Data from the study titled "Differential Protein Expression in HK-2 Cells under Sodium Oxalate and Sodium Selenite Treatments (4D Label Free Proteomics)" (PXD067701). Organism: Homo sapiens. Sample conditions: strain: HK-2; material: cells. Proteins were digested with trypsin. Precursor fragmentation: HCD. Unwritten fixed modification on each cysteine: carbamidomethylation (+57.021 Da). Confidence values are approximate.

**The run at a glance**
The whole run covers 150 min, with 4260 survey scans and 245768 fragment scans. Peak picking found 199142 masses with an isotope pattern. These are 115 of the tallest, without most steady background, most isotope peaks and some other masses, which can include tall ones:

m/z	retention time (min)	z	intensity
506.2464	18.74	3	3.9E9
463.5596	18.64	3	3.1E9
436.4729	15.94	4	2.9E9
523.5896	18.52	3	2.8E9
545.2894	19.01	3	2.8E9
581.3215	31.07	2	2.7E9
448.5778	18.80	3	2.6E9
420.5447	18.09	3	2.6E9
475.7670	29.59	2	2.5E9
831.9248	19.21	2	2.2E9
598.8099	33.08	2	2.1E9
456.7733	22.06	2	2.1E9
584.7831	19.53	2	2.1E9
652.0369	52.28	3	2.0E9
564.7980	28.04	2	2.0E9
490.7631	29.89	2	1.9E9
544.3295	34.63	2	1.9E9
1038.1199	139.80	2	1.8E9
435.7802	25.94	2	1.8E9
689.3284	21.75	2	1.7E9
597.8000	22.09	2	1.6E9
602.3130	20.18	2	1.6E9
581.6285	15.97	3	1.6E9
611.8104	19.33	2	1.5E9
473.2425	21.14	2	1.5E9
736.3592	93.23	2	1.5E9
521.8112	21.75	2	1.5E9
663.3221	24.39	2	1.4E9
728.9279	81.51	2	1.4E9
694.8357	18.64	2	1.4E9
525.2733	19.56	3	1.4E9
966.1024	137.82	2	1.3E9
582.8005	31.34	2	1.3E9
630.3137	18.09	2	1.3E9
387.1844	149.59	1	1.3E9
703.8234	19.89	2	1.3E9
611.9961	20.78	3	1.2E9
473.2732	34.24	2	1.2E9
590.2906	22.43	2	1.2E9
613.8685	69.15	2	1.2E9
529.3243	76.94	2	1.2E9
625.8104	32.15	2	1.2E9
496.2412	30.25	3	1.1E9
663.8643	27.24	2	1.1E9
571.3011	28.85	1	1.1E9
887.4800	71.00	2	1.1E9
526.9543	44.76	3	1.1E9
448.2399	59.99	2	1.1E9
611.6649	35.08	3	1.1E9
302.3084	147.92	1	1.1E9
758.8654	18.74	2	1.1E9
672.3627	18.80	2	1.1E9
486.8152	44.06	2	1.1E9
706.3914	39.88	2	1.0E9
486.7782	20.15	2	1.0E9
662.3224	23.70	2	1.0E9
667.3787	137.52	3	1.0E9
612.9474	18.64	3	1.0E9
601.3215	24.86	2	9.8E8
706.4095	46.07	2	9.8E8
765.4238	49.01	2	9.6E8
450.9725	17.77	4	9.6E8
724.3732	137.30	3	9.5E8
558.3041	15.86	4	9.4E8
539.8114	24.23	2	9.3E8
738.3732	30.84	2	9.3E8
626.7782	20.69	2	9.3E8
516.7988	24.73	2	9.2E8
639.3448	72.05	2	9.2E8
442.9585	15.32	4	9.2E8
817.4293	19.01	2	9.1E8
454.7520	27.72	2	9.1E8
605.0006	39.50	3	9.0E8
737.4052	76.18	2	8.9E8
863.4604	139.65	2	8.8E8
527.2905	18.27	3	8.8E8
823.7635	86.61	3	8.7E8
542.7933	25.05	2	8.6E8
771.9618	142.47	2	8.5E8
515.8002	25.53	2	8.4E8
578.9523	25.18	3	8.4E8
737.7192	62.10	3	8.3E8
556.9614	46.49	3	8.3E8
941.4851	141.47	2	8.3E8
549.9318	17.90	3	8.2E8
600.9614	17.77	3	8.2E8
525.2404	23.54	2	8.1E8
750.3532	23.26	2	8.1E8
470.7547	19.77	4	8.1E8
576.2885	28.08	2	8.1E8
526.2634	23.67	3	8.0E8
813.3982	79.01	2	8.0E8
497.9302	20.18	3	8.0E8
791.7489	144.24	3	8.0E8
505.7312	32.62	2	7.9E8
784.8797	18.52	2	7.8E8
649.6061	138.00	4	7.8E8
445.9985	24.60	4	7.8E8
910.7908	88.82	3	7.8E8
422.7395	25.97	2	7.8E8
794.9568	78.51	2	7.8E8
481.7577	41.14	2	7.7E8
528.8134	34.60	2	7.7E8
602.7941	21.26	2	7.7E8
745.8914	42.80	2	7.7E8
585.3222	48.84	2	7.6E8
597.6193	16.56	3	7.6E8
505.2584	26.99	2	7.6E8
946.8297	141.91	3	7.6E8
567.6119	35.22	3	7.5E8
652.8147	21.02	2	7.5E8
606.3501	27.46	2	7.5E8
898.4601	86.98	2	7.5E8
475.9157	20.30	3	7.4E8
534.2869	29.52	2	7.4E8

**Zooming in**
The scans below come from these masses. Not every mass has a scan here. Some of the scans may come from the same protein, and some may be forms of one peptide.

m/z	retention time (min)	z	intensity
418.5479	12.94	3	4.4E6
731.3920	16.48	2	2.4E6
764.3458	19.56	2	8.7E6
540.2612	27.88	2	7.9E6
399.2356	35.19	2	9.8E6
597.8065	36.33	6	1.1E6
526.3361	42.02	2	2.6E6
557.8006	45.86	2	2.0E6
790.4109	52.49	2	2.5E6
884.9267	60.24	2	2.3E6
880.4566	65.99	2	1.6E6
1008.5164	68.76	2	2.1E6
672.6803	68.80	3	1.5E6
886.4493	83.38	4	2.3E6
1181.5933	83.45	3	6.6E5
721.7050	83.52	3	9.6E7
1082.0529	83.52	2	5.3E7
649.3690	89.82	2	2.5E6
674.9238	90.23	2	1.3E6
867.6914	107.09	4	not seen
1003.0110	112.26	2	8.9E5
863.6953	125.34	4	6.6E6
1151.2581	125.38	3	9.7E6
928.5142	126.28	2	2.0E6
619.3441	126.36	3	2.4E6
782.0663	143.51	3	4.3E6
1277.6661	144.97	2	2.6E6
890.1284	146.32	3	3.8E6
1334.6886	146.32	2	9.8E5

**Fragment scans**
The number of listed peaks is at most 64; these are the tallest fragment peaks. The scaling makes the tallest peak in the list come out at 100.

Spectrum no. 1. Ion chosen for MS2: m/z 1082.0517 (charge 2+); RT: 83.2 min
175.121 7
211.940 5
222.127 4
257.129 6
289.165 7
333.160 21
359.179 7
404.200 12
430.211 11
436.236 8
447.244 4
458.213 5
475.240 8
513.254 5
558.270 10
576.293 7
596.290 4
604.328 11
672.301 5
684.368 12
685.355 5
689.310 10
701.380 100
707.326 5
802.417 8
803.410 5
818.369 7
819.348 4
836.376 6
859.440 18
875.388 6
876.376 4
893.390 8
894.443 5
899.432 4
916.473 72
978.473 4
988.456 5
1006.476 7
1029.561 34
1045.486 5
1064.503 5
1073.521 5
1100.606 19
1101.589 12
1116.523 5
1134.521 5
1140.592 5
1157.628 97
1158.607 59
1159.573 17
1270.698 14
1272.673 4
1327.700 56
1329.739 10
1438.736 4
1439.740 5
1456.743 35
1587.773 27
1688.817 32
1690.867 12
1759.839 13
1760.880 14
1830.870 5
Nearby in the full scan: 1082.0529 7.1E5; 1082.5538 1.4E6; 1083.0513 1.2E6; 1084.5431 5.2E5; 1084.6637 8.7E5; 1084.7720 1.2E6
Rank 1: FGQAATMEGIGAIGGTPPAFNR
ID confidence: 0.99
Source protein: Non-POU domain-containing octamer-binding protein (NONO, Q15233)
Peak annotations:
y(1)	175.121
int GQA	257.129
y(2)	289.165
b(3)	333.160
b(4)	404.200
int PAFN	430.211
y(3)	436.236
b(5)-17	458.213
b(5)	475.240
b(6)-18	558.270
b(6)	576.293
y(5)	604.328
b(7)-18	689.310
y(6)	701.380
b(7)	707.326
y(7)	802.417
b(8)-18	818.369
b(8)-17	819.348
b(8)	836.376
y(8)	859.440
b(9)-18	875.388
b(9)-17	876.376
b(9)	893.390
y(9)-17	899.432
y(9)	916.473
b(10)-18	988.456
b(10)	1006.476
y(10)	1029.561
b(11)-18	1045.486
precursor-17^2+	1073.521
y(11)	1100.606
b(12)-18	1116.523
b(12)	1134.521
y(12)-17	1140.592
y(12)	1157.628
y(13)	1270.698
y(14)	1327.700
y(15)-18	1438.736
y(15)-17	1439.740
y(15)	1456.743
y(16)	1587.773
y(17)	1688.817

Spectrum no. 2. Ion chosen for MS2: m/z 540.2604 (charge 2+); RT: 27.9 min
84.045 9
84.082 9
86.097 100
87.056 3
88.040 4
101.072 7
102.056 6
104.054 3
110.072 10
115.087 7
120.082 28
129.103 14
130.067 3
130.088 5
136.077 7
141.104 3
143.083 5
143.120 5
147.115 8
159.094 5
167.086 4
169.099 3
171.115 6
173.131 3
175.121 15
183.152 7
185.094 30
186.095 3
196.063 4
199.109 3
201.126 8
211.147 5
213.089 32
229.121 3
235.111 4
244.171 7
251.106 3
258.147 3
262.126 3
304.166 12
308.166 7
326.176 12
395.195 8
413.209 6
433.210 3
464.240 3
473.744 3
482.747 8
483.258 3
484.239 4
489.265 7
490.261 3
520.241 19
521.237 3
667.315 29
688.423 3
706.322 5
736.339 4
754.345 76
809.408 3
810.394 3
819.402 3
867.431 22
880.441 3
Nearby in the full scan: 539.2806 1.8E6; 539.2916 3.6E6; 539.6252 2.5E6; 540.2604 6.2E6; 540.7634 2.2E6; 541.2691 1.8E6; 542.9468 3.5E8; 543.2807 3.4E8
Rank 1: DPLSFSEER
ID confidence: 0.99
Source protein: Catenin alpha-1 (CTNNA1, P35221)
Peak annotations:
immonium E-18	84.045
immonium L/I	86.097
a(1)	88.040
immonium E	102.056
immonium F	120.082
int LS-28	173.131
y(1)	175.121
int PL-28	183.152
a(2)	185.094
int LS	201.126
int PL	211.147
b(2)	213.089
int SF	235.111
y(2)	304.166
b(3)-18	308.166
b(3)	326.176
b(4)-18	395.195
b(4)	413.209
y(3)	433.210
y(8)-18^2+	473.744
y(8)^2+	482.747
y(4)	520.241
y(5)	667.315
y(6)-18	736.339
y(6)	754.345
y(7)	867.431

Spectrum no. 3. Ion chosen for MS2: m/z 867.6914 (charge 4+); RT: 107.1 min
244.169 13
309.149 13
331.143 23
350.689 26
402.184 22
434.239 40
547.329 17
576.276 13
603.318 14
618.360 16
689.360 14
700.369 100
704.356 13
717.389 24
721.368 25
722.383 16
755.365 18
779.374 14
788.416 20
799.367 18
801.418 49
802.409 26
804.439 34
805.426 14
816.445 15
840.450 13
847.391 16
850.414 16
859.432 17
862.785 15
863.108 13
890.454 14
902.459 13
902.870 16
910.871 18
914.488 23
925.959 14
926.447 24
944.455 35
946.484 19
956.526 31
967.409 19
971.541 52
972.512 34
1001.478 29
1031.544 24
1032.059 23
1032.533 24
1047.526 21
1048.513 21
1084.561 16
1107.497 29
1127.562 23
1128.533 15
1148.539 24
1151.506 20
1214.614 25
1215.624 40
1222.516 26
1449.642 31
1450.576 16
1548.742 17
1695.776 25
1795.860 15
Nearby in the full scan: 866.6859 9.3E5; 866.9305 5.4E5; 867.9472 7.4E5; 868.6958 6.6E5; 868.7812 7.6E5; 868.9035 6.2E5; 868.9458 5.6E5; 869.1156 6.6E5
Rank 1: GAMPPAPVPAGTPAPPGPATM[+15.9949]MPDGTLGLTPPTTER
ID confidence: 0.45
Other candidates: GAMPPAPVPAGTPAPPGPATMM[+15.9949]PDGTLGLTPPTTER [0.40]
Source protein: Non-POU domain-containing octamer-binding protein (NONO, Q15233)
Peak annotations under the best match:
y(6)^2+	350.689
y(5)	603.318
y(6)	700.369
b(8)	721.368
y(7)	801.418
y(8)	914.488
y(18)-17^2+	944.455
b(11)	946.484
y(19)^2+	1001.478
b(12)	1047.526
b(14)	1215.624

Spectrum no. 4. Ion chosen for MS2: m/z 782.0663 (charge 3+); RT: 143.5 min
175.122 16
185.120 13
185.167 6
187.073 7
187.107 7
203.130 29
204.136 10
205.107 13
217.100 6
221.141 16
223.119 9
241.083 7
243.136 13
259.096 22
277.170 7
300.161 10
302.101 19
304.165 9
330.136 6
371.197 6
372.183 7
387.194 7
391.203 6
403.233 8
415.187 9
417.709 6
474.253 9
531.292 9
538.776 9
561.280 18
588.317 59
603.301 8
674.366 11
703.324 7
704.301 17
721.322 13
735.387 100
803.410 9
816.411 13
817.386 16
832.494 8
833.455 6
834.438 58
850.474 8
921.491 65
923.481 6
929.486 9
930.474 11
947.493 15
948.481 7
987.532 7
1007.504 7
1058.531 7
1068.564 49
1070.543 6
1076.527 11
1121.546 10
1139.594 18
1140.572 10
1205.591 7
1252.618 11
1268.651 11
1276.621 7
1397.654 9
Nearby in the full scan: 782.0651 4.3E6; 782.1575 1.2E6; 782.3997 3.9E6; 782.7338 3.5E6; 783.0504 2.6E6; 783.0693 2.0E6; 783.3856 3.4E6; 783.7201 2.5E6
Rank 1: QYVSNELLEEAFSVFGQVER
ID confidence: 0.99
Source protein: Non-POU domain-containing octamer-binding protein (NONO, Q15233)
Peak annotations:
y(1)	175.122
int EE-18	241.083
int EL	243.136
int EE	259.096
y(2)	304.165
int EEA	330.136
int LEE	372.183
b(3)	391.203
y(3)	403.233
y(4)	531.292
y(5)	588.317
b(6)-18	703.324
b(6)-17	704.301
b(6)	721.322
y(6)	735.387
y(14)-18^2+	803.410
b(7)-18	816.411
b(7)-17	817.386
y(8)	921.491
b(8)-18	929.486
b(8)-17	930.474
b(8)	947.493
b(9)-18	1058.531
y(9)	1068.564
b(9)	1076.527
y(10)	1139.594
b(10)	1205.591
y(11)	1268.651
b(11)	1276.621

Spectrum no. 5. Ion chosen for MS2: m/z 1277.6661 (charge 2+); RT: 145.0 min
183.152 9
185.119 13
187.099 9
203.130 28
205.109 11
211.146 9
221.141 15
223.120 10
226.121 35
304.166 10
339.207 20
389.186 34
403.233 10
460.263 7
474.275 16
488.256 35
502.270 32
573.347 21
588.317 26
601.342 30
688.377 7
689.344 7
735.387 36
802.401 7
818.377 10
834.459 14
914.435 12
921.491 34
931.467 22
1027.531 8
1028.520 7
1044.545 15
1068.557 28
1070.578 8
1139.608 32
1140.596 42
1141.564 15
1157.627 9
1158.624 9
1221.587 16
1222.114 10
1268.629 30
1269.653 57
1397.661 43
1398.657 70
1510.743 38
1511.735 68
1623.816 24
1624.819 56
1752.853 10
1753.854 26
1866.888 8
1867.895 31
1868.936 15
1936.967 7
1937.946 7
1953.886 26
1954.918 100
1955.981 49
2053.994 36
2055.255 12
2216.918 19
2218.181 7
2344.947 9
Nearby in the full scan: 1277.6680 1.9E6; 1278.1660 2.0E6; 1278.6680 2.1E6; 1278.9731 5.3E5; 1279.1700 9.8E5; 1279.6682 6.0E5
Relative to scan 4, the neutral mass is about 210.14 Da heavier. Recurring here: scan 4's y(2), y(3), y(5), y(6), y(8), y(9) and y(11). Moved by the same mass: that scan's b(3) to 601.342 (b(5) here), b(6) to 931.467 (b(8) here), b(8) to 1157.627 (b(10) here).
Rank 1: LPQYVSNELLEEAFSVFGQVER
ID confidence: 0.99
Source protein: Non-POU domain-containing octamer-binding protein (NONO, Q15233)
Peak annotations:
a(2)	183.152
b(2)	211.146
int PQ	226.121
y(2)	304.166
b(3)	339.207
int PQY	389.186
y(3)	403.233
a(4)	474.275
int PQYV	488.256
b(4)	502.270
a(5)	573.347
y(5)	588.317
b(5)	601.342
b(6)	688.377
y(6)	735.387
b(7)	802.401
y(7)	834.459
b(8)-17	914.435
y(8)	921.491
b(8)	931.467
b(9)-17	1027.531
b(9)	1044.545
y(9)	1068.557
b(10)-18	1139.608
b(10)-17	1140.596
b(10)	1157.627
b(10) 13C	1158.624
y(11)	1268.629
b(11)-17	1269.653
y(12)	1397.661
b(12)-17	1398.657
y(13)	1510.743
y(13) 13C	1511.735
y(14)	1623.816
y(15)	1752.853
y(16)	1866.888
y(17)-17	1936.967

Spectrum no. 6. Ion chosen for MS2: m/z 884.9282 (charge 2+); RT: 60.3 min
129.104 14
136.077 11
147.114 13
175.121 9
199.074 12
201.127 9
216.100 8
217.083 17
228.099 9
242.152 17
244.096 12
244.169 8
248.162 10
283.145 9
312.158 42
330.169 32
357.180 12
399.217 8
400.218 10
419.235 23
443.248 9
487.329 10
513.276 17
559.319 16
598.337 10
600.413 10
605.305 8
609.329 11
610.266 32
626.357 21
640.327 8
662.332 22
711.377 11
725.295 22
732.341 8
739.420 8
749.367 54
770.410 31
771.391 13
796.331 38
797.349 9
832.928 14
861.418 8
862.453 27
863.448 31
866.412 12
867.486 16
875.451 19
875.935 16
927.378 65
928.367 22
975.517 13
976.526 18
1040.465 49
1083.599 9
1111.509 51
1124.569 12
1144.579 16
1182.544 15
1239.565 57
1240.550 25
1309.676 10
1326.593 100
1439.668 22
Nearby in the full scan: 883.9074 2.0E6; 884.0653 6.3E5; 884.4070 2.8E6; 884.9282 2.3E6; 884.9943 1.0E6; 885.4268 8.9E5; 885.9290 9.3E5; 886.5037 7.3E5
Rank 1: ESIISGAALMADSSCTR
ID confidence: 0.99
Source protein: Catenin alpha-1 (CTNNA1, P35221) (or a close relative)
Peak annotations:
y(1)	175.121
b(2)-18	199.074
int SI	201.127
int SGA	216.100
b(2)	217.083
b(3)-18	312.158
b(3)	330.169
b(4)	443.248
y(5)	610.266
b(7)-18	640.327
b(8)-18	711.377
y(6)	725.295
y(7)	796.331
precursor-18^2+	875.935
y(8)	927.378
y(9)	1040.465
y(10)	1111.509
y(11)	1182.544
y(12)	1239.565
y(13)	1326.593
y(14)	1439.668

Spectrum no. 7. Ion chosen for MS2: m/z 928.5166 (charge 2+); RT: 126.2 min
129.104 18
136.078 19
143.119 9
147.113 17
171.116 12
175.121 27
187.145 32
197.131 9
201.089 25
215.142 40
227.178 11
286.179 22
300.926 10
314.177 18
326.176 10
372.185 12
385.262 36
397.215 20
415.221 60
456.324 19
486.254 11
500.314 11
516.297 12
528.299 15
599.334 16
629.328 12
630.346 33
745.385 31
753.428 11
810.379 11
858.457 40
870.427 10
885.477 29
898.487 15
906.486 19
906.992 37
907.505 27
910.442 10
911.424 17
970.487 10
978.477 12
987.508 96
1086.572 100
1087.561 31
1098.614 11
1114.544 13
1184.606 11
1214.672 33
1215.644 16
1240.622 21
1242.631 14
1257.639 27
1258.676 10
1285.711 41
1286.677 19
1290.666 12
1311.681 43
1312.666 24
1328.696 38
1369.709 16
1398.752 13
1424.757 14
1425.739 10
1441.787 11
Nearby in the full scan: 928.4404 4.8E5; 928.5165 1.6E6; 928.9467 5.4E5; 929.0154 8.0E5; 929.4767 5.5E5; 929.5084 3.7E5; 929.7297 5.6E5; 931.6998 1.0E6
Rank 1: TLAEIAK[+43.0058]VELDNMPLR
ID confidence: 0.90
Source protein: Non-POU domain-containing octamer-binding protein (NONO, Q15233)
Peak annotations:
y(1)	175.121
a(2)	187.145
b(2)-18	197.131
int AE	201.089
b(2)	215.142
b(3)	286.179
y(3)	385.262
b(4)-18	397.215
b(4)	415.221
a(5)	500.314
y(4)	516.297
b(5)	528.299
b(6)	599.334
y(10)^2+	629.328
y(5)	630.346
y(6)	745.385
b(7)-17	753.428
y(7)	858.457
y(8)-17	970.487
y(8)	987.508
y(9)	1086.572
y(10)-17	1240.622
y(10)	1257.639
y(11)-17	1311.681
y(11)	1328.696
y(12)-17	1424.757
y(12)	1441.787

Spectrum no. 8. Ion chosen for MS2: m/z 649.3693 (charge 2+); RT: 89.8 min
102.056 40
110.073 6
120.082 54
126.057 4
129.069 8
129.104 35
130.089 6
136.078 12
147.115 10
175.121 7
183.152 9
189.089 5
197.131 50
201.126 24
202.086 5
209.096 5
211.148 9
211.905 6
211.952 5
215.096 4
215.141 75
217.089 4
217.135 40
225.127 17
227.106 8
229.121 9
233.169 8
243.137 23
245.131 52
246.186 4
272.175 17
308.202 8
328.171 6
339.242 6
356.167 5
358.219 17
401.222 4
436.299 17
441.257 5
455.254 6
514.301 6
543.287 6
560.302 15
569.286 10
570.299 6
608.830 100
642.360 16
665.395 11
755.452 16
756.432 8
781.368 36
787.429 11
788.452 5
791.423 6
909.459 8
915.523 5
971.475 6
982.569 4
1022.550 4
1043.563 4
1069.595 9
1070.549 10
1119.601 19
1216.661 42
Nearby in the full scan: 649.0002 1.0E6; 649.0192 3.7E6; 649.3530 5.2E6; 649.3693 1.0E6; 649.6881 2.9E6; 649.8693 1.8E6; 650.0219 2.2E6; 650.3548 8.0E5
Rank 1: DISNLLQIEPR
ID confidence: 0.90
Source protein: Mitochondrial import receptor subunit TOM34 (TOMM34, Q15785)
Peak annotations:
immonium E	102.056
y(1)	175.121
a(2)	201.126
b(2)	229.121
y(2)	272.175
y(3)	401.222
y(4)	514.301
b(5)	543.287
y(5)	642.360
y(6)	755.452
y(8)	982.569
y(9)	1069.595

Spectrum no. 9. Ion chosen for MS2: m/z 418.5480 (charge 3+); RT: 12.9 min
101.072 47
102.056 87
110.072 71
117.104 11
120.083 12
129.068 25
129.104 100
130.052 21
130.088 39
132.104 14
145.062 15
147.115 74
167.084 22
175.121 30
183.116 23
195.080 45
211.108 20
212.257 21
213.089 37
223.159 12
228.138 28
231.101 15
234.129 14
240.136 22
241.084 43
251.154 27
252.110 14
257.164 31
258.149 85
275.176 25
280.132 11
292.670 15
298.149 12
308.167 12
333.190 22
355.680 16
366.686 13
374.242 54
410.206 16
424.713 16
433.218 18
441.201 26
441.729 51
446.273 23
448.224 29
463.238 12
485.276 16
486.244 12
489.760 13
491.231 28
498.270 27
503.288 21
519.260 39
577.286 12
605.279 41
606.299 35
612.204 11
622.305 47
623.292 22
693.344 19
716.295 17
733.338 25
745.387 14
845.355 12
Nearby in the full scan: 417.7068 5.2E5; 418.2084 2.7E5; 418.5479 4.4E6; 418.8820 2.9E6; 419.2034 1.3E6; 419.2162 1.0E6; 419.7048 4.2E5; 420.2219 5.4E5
Rank 1: EELHNQEVQK
ID confidence: 0.99
Source protein: Non-POU domain-containing octamer-binding protein (NONO, Q15233)
Peak annotations:
immonium Q	101.072
a(1)	102.056
immonium H	110.072
y(1)-18	129.104
y(1)-17	130.088
y(1)	147.115
int LH-28	223.159
int VQ	228.138
a(2)	231.101
b(2)-18	241.084
int LH	251.154
int HN	252.110
y(2)-18	257.164
y(2)-17	258.149
y(2)	275.176
y(3)	374.242
y(7)-17^2+	433.218
y(7)^2+	441.729
y(4)-18	485.276
y(8)-17^2+	489.760
b(4)-18	491.231
y(8)^2+	498.270
y(4)	503.288
b(5)-18	605.279
b(5)	623.292
b(6)-18	733.338
y(6)	745.387

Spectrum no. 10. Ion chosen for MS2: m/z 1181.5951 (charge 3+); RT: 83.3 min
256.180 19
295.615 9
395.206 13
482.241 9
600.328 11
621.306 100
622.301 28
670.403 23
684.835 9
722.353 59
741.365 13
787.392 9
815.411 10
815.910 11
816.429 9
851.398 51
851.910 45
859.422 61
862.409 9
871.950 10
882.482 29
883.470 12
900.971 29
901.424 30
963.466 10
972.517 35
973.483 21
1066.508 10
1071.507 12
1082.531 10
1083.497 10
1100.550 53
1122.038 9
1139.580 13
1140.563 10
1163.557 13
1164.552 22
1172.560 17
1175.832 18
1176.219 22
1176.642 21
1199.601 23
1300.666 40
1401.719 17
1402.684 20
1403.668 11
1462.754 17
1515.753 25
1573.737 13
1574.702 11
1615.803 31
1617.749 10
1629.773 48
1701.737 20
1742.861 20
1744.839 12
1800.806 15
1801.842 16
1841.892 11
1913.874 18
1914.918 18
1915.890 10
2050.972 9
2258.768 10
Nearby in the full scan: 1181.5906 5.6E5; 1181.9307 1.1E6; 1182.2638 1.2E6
Rank 1: VRPLGFPDQECCIEVINNTTVQLHTPEGYR
ID confidence: 0.99
Source protein: Kinesin-like protein KIF23 (KIF23, Q02241)
Peak annotations:
b(2)	256.180
y(3)	395.206
y(5)	621.306
b(6)	670.403
y(6)	722.353
y(14)^2+	815.411
y(14)^2+ 13C	815.910
b(14)^2+	851.398
y(7)	859.422
y(15)^2+	871.950
b(8)	882.482
b(18)^2+	1071.507
y(9)-18	1082.531
y(9)	1100.550
b(19)^2+	1122.038
b(10)	1139.580
b(20)-18^2+	1163.557
b(20)^2+	1172.560
y(10)	1199.601
y(11)	1300.666
y(12)	1401.719
b(24)-17^2+	1402.684
y(13)	1515.753
y(14)	1629.773
y(15)	1742.861
b(15)	1800.806

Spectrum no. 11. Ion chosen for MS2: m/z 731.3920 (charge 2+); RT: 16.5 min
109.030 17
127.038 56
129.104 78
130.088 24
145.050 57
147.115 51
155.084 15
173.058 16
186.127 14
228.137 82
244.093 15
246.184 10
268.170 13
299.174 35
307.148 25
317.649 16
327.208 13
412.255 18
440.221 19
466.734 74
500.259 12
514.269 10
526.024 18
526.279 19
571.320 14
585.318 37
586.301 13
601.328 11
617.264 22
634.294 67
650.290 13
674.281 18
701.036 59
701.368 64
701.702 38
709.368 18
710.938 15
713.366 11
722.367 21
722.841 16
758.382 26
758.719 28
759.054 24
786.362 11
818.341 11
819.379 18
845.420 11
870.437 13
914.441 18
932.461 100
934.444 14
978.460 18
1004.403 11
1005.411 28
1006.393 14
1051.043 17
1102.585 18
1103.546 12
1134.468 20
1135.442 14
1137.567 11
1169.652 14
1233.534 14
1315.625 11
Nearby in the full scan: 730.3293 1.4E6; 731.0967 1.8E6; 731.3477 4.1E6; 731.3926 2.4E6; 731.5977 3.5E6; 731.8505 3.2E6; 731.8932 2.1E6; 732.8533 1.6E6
Rank 1: IREDEGAVASSTVK
ID confidence: 0.90
Source protein: CXXC-type zinc finger protein 1 (CXXC1, Q9P0U4)
Peak annotations:
y(1)-18	129.104
y(1)-17	130.088
y(1)	147.115
y(2)	246.184
b(4)	514.269
b(8)	870.437

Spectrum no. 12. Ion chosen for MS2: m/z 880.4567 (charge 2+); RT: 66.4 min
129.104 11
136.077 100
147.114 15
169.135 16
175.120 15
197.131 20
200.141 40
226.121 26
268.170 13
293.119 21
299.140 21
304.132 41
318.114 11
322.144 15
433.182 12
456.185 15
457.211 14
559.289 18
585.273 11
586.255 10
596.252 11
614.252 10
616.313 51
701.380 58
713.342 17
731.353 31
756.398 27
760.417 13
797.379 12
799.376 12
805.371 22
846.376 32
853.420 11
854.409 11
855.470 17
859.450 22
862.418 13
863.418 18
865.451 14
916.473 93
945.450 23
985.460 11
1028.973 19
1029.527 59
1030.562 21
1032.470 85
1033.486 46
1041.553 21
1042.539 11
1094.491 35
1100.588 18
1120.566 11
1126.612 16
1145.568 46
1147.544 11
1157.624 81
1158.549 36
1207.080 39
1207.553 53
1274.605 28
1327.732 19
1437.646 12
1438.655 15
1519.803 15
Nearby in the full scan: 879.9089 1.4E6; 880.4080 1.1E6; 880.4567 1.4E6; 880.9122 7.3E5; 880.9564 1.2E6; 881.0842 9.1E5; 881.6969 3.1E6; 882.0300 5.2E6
Against scan 1, the neutral mass is about 403.19 Da lighter. The peaks in common include scan 1's y(1), y(6), y(8), y(9), y(11) and y(12). Shifted by that mass: scan 1's b(7) to 304.132 (b(3) here), b(8) to 433.182 (b(4) here).
Rank 1: ATMEGIGAIGGTPPAFNR
ID confidence: 0.99
Source protein: Non-POU domain-containing octamer-binding protein (NONO, Q15233)
Peak annotations:
y(1)	175.120
b(3)	304.132
int MEG	318.114
b(4)	433.182
b(6)-18	585.273
y(6)	701.380
b(8)-18	713.342
b(8)	731.353
y(8)	859.450
y(9)	916.473
y(11)	1100.588
y(12)	1157.624
y(14)	1327.732

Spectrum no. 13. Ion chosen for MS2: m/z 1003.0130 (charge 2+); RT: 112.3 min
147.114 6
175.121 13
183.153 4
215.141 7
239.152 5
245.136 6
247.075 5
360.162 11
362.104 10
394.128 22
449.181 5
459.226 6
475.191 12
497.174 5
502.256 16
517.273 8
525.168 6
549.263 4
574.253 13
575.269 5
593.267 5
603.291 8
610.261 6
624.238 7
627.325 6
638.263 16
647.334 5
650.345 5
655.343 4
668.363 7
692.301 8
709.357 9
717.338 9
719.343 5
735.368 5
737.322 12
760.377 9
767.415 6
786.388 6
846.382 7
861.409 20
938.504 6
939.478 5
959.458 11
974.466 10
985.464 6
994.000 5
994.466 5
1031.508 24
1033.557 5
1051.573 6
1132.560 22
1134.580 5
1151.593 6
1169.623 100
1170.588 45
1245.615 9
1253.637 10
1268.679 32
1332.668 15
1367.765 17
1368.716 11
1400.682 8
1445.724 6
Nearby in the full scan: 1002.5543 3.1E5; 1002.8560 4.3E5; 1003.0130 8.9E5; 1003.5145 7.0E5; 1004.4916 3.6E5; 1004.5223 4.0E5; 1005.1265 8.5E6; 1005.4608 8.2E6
Rank 1: YDDMLVVPIIENTPEEK
ID confidence: 0.99
Source protein: Methylthioribulose-1-phosphate dehydratase (APIP, Q96GX9)
Peak annotations:
y(1)	147.114
int DML	360.162
int DDM	362.104
b(3)	394.128
int DDML	475.191
a(4)	497.174
y(4)	502.256
b(4)	525.168
y(5)	603.291
a(5)	610.261
b(5)	638.263
int PIIENT	668.363
y(6)	717.338
b(6)	737.322
y(7)	846.382
y(8)	959.458
precursor-18^2+	994.000
precursor-17^2+	994.466
y(10)-18	1151.593
y(10)	1169.623
y(11)	1268.679
y(12)	1367.765

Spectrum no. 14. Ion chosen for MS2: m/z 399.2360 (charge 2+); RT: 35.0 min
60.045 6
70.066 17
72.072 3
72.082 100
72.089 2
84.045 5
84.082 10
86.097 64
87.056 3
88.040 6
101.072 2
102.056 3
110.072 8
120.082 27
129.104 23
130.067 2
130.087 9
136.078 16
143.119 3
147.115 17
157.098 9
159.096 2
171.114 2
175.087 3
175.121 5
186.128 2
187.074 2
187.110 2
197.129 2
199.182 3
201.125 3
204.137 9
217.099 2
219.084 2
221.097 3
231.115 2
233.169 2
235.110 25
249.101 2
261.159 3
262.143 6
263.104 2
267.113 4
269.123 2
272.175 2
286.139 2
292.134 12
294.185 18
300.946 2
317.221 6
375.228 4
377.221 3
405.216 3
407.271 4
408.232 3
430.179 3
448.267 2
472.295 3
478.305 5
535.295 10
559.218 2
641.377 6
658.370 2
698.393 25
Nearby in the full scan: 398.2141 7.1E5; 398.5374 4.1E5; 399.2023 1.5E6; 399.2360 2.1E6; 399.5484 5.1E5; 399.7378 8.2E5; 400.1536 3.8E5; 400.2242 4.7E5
Rank 1: VGYAIFK
ID confidence: 0.99
Source protein: Nucleolar protein 58 (NOP58, Q9Y2X3)
Peak annotations:
immonium V	72.082
immonium K-17	84.082
immonium L/I	86.097
immonium F	120.082
a(2)	129.104
y(1)-17	130.087
immonium Y	136.078
y(1)	147.115
b(2)	157.098
int GY	221.097
int YA	235.110
int GYA	292.134
y(2)	294.185
int GYAI	405.216
y(3)	407.271
y(4)	478.305
y(5)	641.377
y(6)	698.393

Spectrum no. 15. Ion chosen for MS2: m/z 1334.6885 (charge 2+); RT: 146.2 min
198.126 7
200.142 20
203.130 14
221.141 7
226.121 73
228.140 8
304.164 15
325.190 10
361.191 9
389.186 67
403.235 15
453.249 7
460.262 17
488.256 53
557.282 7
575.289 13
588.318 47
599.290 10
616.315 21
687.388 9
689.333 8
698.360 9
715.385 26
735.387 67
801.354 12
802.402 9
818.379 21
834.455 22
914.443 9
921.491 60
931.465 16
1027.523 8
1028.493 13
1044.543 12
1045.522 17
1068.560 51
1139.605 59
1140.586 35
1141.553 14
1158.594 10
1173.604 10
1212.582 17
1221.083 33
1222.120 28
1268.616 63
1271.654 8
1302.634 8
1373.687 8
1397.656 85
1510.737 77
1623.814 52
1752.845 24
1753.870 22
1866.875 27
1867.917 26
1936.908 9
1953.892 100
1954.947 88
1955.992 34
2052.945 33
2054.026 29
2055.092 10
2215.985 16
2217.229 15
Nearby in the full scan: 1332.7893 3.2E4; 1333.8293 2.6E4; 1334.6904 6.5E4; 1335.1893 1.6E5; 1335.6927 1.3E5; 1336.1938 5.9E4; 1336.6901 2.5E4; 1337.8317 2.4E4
Against scan 5, the neutral mass is about 114.04 Da heavier. The peaks in common include scan 5's y(3), y(5), y(6), y(7), y(8), y(9), y(11) and y(12). Shifted by that mass: that scan's b(2) to 325.190 (b(3) here), b(3) to 453.249 (b(4) here), b(4) to 616.315 (b(5) here), b(5) to 715.385 (b(6) here), b(8) to 1045.522 (b(9) here).
Rank 1: NLPQYVSNELLEEAFSVFGQVER
ID confidence: 0.99
Source protein: Non-POU domain-containing octamer-binding protein (NONO, Q15233)
Peak annotations:
int PQ-28	198.126
a(2)	200.142
int PQ	226.121
b(2)	228.140
y(2)	304.164
b(3)	325.190
int PQY	389.186
y(3)	403.235
b(4)	453.249
int PQYV	488.256
int PQYVS	575.289
y(5)	588.318
b(5)-17	599.290
b(5)	616.315
a(6)	687.388
int PQYVSN	689.333
b(6)-17	698.360
b(6)	715.385
y(6)	735.387
b(7)	802.402
y(7)	834.455
y(8)	921.491
b(9)-17	1028.493
b(9)	1045.522
y(9)	1068.560
y(10)	1139.605
b(10)-18	1140.586
b(10)-17	1141.553
b(10)	1158.594
y(21)-17^2+	1212.582
y(11)	1268.616
b(11)	1271.654
y(12)	1397.656

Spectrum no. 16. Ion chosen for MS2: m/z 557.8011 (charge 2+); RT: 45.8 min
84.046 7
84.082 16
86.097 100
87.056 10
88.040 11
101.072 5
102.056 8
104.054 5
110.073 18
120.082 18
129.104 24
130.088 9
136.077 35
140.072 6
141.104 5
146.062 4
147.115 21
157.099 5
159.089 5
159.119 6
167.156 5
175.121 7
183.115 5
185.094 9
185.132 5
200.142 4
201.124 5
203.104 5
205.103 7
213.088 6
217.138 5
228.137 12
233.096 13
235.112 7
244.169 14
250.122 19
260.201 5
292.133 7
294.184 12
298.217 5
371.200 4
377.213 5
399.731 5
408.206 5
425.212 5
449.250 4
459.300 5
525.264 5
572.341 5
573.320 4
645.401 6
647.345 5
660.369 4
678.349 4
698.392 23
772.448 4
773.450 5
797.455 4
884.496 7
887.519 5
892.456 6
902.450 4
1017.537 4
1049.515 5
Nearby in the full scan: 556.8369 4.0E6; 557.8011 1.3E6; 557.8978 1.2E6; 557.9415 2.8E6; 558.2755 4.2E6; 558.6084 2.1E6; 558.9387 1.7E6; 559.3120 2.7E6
Relative to scan 14, this peptide measures about 317.13 Da heavier. The peaks in common include scan 14's y(1), y(2) and y(6).
Rank 1: ETSVGYAIFK
ID confidence: 0.99
Source protein: Nucleolar protein 58 (NOP58, Q9Y2X3)
Peak annotations:
immonium E-18	84.046
immonium K-17	84.082
immonium L/I	86.097
a(1)	102.056
immonium F	120.082
y(1)-18	129.104
y(1)-17	130.088
immonium Y	136.077
y(1)	147.115
int VG	157.099
int AI	185.132
a(2)	203.104
b(2)-18	213.088
int YA	235.112
int GYA	292.133
y(2)	294.184
y(6)	698.392
y(7)	797.455
y(8)	884.496

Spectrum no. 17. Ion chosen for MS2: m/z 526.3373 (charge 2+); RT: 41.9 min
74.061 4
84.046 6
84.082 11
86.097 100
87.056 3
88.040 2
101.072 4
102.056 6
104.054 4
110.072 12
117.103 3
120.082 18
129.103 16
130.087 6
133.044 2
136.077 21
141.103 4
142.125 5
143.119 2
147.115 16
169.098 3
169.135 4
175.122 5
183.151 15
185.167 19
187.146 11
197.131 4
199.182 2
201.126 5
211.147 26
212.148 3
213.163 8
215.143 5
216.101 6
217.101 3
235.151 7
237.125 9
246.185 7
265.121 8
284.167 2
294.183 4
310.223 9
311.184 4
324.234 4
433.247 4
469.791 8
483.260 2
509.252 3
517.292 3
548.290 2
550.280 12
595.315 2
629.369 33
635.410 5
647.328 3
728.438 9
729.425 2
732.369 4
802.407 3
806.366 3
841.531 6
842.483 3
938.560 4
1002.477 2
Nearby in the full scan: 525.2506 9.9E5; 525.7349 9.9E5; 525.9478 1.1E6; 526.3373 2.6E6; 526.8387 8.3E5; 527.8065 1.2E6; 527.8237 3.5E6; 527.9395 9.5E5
Rank 1: IPLVPVSAQK
ID confidence: 0.99
Source protein: Mitochondrial import receptor subunit TOM34 (TOMM34, Q15785)
Peak annotations:
immonium Q-17	84.046
immonium K-17	84.082
immonium L/I	86.097
immonium Q	101.072
y(1)-18	129.103
y(1)-17	130.087
y(1)	147.115
int VP-28	169.135
a(2)	183.151
int LV-28	185.167
int VP	197.131
b(2)	211.147
int LV	213.163
b(3)	324.234
y(4)	433.247
y(9)^2+	469.791
int PVSAQ	483.260
y(6)	629.369
y(7)	728.438
y(8)	841.531

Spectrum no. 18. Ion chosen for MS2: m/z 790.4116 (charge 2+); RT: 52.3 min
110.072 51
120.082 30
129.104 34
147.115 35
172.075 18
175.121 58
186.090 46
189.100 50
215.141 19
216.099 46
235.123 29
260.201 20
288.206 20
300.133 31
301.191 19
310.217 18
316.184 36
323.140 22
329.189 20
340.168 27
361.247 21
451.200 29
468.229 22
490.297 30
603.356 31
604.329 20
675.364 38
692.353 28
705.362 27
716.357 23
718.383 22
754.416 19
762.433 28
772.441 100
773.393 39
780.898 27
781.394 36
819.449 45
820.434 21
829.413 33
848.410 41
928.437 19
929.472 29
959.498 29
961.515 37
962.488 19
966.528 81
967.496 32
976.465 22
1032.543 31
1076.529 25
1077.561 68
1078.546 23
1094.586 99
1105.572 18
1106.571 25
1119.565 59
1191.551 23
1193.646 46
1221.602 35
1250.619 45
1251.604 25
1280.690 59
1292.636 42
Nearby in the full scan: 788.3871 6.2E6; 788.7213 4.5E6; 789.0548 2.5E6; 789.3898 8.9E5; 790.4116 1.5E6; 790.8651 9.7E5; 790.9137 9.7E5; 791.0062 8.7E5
Rank 1: GGGQSVQFTDIETLK
ID confidence: 0.99
Source protein: Kinesin-like protein KIF23 (KIF23, Q02241)
Peak annotations:
immonium F	120.082
y(1)-18	129.104
y(1)	147.115
b(3)	172.075
y(2)	260.201
b(4)	300.133
y(3)	361.247
b(6)-18	468.229
y(4)	490.297
precursor-18^2+	781.394
y(7)	819.449
y(8)	966.528
y(9)-17	1077.561
y(9)	1094.586
y(10)	1193.646
y(11)	1280.690
Further peaks fit a co-eluting peptide: SGAIMSALSDTEIQR [z=2] - y(1) 175.121, b(3) 216.099, b(4) 329.189, y(9) 1032.543, y(11) 1250.619

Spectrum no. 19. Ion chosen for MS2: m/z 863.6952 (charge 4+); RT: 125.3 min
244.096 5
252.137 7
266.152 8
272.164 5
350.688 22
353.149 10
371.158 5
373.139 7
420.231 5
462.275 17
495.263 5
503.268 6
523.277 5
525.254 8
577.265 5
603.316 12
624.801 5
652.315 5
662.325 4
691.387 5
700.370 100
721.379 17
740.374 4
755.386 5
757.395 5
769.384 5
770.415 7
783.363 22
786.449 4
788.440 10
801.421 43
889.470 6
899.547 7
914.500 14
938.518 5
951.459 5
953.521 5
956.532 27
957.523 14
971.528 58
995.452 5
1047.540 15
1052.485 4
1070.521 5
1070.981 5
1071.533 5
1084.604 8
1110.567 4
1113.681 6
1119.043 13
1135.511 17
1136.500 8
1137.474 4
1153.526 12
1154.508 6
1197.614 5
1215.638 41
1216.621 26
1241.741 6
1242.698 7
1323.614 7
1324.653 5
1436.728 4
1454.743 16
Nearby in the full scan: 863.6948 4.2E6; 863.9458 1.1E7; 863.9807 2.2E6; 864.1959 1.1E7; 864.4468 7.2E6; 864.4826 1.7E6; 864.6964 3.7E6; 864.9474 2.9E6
Rank 1: GAMPPAPVPAGTPAPPGPATMMPDGTLGLTPPTTER
ID confidence: 0.90
Source protein: Non-POU domain-containing octamer-binding protein (NONO, Q15233)
Peak annotations:
int PPG	252.137
int PPA	266.152
int GTL	272.164
y(6)^2+	350.688
int PDGT	371.158
int PAPPG	420.231
int PPAPV	462.275
int PAGTPA	495.263
b(6)	525.254
y(5)	603.316
y(6)	700.370
b(8)	721.379
y(7)	801.421
b(10)	889.470
y(8)	914.500
y(9)-18	953.521
y(9)	971.528
b(12)	1047.540
y(21)^2+	1070.521
y(10)	1084.604
b(14)-18	1197.614
b(14)	1215.638
y(12)	1242.698
y(14)	1454.743

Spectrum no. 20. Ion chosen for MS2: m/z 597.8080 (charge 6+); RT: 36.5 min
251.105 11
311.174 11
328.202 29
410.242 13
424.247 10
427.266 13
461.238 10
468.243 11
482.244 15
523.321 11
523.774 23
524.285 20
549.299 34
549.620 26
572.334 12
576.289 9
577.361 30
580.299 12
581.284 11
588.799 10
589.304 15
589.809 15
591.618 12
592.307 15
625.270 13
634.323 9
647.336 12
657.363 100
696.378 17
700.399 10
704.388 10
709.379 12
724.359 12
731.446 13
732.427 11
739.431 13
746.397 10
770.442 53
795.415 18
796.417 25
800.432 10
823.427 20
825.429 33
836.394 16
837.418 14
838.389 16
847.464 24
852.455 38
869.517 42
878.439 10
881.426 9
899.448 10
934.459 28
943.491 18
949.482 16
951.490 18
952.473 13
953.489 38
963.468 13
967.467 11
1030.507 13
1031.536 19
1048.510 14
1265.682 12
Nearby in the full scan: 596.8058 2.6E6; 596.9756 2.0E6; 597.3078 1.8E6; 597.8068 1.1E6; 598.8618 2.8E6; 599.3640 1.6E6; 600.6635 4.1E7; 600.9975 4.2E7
Rank 1: WVDHKPASNMQTETVMQPHVPHAITVSVANEK
ID confidence: 0.60
Source protein: Kinesin-like protein KIF23 (KIF23, Q02241), if the peptide is right
Peak annotations:
y(4)	461.238
y(6)	647.336
y(7)	746.397
y(8)	847.464
y(9)-17	943.491
y(12)	1265.682

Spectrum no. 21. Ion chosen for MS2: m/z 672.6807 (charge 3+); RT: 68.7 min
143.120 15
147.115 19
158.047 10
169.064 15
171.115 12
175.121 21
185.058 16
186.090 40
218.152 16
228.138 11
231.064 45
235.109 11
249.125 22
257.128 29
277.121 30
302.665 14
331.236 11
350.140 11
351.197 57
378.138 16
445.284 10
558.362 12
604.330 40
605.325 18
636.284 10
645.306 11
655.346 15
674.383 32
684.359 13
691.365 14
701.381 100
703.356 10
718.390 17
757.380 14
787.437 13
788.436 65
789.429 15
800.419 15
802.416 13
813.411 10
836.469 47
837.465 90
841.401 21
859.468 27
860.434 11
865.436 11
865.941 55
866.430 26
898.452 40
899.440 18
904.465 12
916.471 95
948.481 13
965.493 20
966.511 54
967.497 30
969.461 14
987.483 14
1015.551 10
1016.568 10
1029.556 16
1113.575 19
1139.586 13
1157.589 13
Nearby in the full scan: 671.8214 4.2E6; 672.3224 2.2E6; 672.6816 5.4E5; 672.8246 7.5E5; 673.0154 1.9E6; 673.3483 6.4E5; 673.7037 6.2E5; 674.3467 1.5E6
Relative to scan 1, the neutral mass is about 147.07 Da lighter. The peaks in common include scan 1's y(1), y(5), y(6), y(7), y(9) and y(10). Moved by the same mass: scan 1's b(3) to 186.090 (b(2) here), b(4) to 257.128 (b(3) here).
Rank 1: GQAATMEGIGAIGGTPPAFNR
ID confidence: 0.90
Source protein: Non-POU domain-containing octamer-binding protein (NONO, Q15233)
Peak annotations:
b(2)-17	169.064
y(1)	175.121
b(2)	186.090
int GIG	228.138
b(3)	257.128
y(5)^2+	302.665
y(6)^2+	351.197
y(5)	604.330
y(14)-18^2+	655.346
y(6)-17	684.359
y(6)	701.381
y(7)	802.416
b(9)-18	841.401
y(9)-18	898.452
y(9)-17	899.440
y(9)	916.471
b(11)-18	969.461
b(11)	987.483
y(10)	1029.556
y(12)-18	1139.586
y(12)	1157.589

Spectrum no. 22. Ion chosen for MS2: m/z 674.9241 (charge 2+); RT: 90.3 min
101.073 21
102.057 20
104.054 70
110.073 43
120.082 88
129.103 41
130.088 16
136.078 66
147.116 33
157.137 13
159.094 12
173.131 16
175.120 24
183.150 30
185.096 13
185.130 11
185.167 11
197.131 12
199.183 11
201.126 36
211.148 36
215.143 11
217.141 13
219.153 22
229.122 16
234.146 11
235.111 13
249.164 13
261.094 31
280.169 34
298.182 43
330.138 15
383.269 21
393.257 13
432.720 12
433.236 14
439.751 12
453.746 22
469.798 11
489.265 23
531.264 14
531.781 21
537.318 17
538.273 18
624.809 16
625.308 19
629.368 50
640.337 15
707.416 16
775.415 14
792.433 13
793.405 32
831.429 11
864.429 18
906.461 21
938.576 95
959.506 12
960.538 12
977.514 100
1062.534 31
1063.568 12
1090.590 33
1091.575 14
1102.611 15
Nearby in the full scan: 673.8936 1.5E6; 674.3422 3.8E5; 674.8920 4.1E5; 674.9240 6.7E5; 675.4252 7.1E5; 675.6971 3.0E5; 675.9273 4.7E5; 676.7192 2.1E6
Compared with scan 17, this peptide measures about 297.17 Da heavier. Shared peaks include scan 17's b(2), y(1), y(4), y(6) and y(9)^2+.
Rank 1: LPSIPLVPVSAQK
ID confidence: 0.99
Source protein: Mitochondrial import receptor subunit TOM34 (TOMM34, Q15785)
Peak annotations:
immonium Q	101.073
y(1)-18	129.103
y(1)-17	130.088
y(1)	147.116
a(2)	183.150
b(2)	211.148
b(3)-18	280.169
b(3)	298.182
b(4)-18	393.257
y(4)	433.236
y(9)^2+	469.798
y(6)	629.368
y(9)	938.576

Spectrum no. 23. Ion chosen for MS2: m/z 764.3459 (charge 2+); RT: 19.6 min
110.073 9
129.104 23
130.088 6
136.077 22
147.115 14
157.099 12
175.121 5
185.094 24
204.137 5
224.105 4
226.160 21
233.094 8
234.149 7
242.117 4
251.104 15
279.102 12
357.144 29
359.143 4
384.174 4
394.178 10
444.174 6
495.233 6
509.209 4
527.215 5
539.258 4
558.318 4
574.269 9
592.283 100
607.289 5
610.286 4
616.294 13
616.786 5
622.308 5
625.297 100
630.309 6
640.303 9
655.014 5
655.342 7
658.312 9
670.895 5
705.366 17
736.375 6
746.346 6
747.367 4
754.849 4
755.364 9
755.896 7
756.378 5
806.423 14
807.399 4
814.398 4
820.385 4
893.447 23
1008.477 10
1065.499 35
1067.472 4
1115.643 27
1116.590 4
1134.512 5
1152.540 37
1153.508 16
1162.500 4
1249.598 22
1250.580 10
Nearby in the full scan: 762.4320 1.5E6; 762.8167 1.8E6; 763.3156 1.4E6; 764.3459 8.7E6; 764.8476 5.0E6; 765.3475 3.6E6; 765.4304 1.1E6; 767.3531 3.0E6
Rank 1: YDPSGDSTLPTCSK
ID confidence: 0.99
Source protein: Nucleolar protein 58 (NOP58, Q9Y2X3)
Peak annotations:
y(1)-18	129.104
y(1)-17	130.088
immonium Y	136.077
y(1)	147.115
int PS-28	157.099
int PS	185.094
int PSG-18	224.105
y(2)	234.149
int PSG	242.117
a(2)	251.104
b(2)	279.102
int DPSG	357.144
int PTC	359.143
y(3)	394.178
y(4)	495.233
y(5)-18	574.269
y(5)	592.283
y(12)-18^2+	616.294
y(12)-17^2+	616.786
y(12)^2+	625.297
y(6)	705.366
y(7)	806.423
y(8)	893.447
y(9)	1008.477
y(10)	1065.499
b(11)	1134.512
y(11)	1152.540
y(12)	1249.598

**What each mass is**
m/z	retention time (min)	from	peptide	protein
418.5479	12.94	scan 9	EELHNQEVQK	NONO
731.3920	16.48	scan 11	IREDEGAVASSTVK	CXXC1
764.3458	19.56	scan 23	YDPSGDSTLPTCSK	NOP58
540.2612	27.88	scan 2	DPLSFSEER	CTNNA1
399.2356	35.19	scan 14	VGYAIFK	NOP58
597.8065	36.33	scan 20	WVDHKPASNMQTETVMQPHVPHAITVSVANEK (uncertain)	KIF23, if the peptide is right
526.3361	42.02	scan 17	IPLVPVSAQK	TOMM34
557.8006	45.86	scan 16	ETSVGYAIFK	NOP58
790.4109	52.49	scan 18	GGGQSVQFTDIETLK	KIF23
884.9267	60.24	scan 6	ESIISGAALMADSSCTR	CTNNA1 (or a close relative)
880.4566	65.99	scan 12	ATMEGIGAIGGTPPAFNR	NONO
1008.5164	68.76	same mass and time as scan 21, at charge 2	GQAATMEGIGAIGGTPPAFNR	NONO
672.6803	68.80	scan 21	GQAATMEGIGAIGGTPPAFNR	NONO
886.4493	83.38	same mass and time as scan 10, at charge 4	VRPLGFPDQECCIEVINNTTVQLHTPEGYR	KIF23
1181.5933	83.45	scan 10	VRPLGFPDQECCIEVINNTTVQLHTPEGYR	KIF23
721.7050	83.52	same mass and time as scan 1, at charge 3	FGQAATMEGIGAIGGTPPAFNR	NONO
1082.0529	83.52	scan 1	FGQAATMEGIGAIGGTPPAFNR	NONO
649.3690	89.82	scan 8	DISNLLQIEPR	TOMM34
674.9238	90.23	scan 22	LPSIPLVPVSAQK	TOMM34
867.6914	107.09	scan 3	GAMPPAPVPAGTPAPPGPATM[+15.9949]MPDGTLGLTPPTTER (site uncertain)	NONO
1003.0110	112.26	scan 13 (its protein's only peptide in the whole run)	YDDMLVVPIIENTPEEK	APIP (rests on one peptide)
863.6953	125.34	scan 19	GAMPPAPVPAGTPAPPGPATMMPDGTLGLTPPTTER	NONO
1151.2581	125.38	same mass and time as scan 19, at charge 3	GAMPPAPVPAGTPAPPGPATMMPDGTLGLTPPTTER	NONO
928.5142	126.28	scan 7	TLAEIAK[+43.0058]VELDNMPLR	NONO
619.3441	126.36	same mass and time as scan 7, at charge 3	TLAEIAK[+43.0058]VELDNMPLR	NONO
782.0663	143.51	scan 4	QYVSNELLEEAFSVFGQVER	NONO
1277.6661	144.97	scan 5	LPQYVSNELLEEAFSVFGQVER	NONO
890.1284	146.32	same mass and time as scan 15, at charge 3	NLPQYVSNELLEEAFSVFGQVER	NONO
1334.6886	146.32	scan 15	NLPQYVSNELLEEAFSVFGQVER	NONO

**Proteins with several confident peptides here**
- Scans 1, 3, 4, 5, 7, 9, 12, 15, 19 and 21: 9 peptides of Non-POU domain-containing octamer-binding protein (NONO, Q15233). These scans cover residues 120-135, 154-176, 327-336 and 399-456 of its 471 residues.
- Scans 2 and 6: 2 peptides of Catenin alpha-1 (CTNNA1, P35221). These scans cover residues 292-300 and 310-326 of its 906 residues. 1 of the peptides could also come from a close relative.
- Scans 8, 17 and 22: 3 peptides of Mitochondrial import receptor subunit TOM34 (TOMM34, Q15785). These scans cover residues 144-156 and 283-293 of its 309 residues.
- Scans 10 and 18: 2 peptides of Kinesin-like protein KIF23 (KIF23, Q02241). These scans cover residues 32-61 and 885-899 of its 960 residues. Scan 20 may belong here too.
- Scans 14, 16 and 23: 3 peptides of Nucleolar protein 58 (NOP58, Q9Y2X3). These scans cover residues 6-15 and 428-441 of its 529 residues.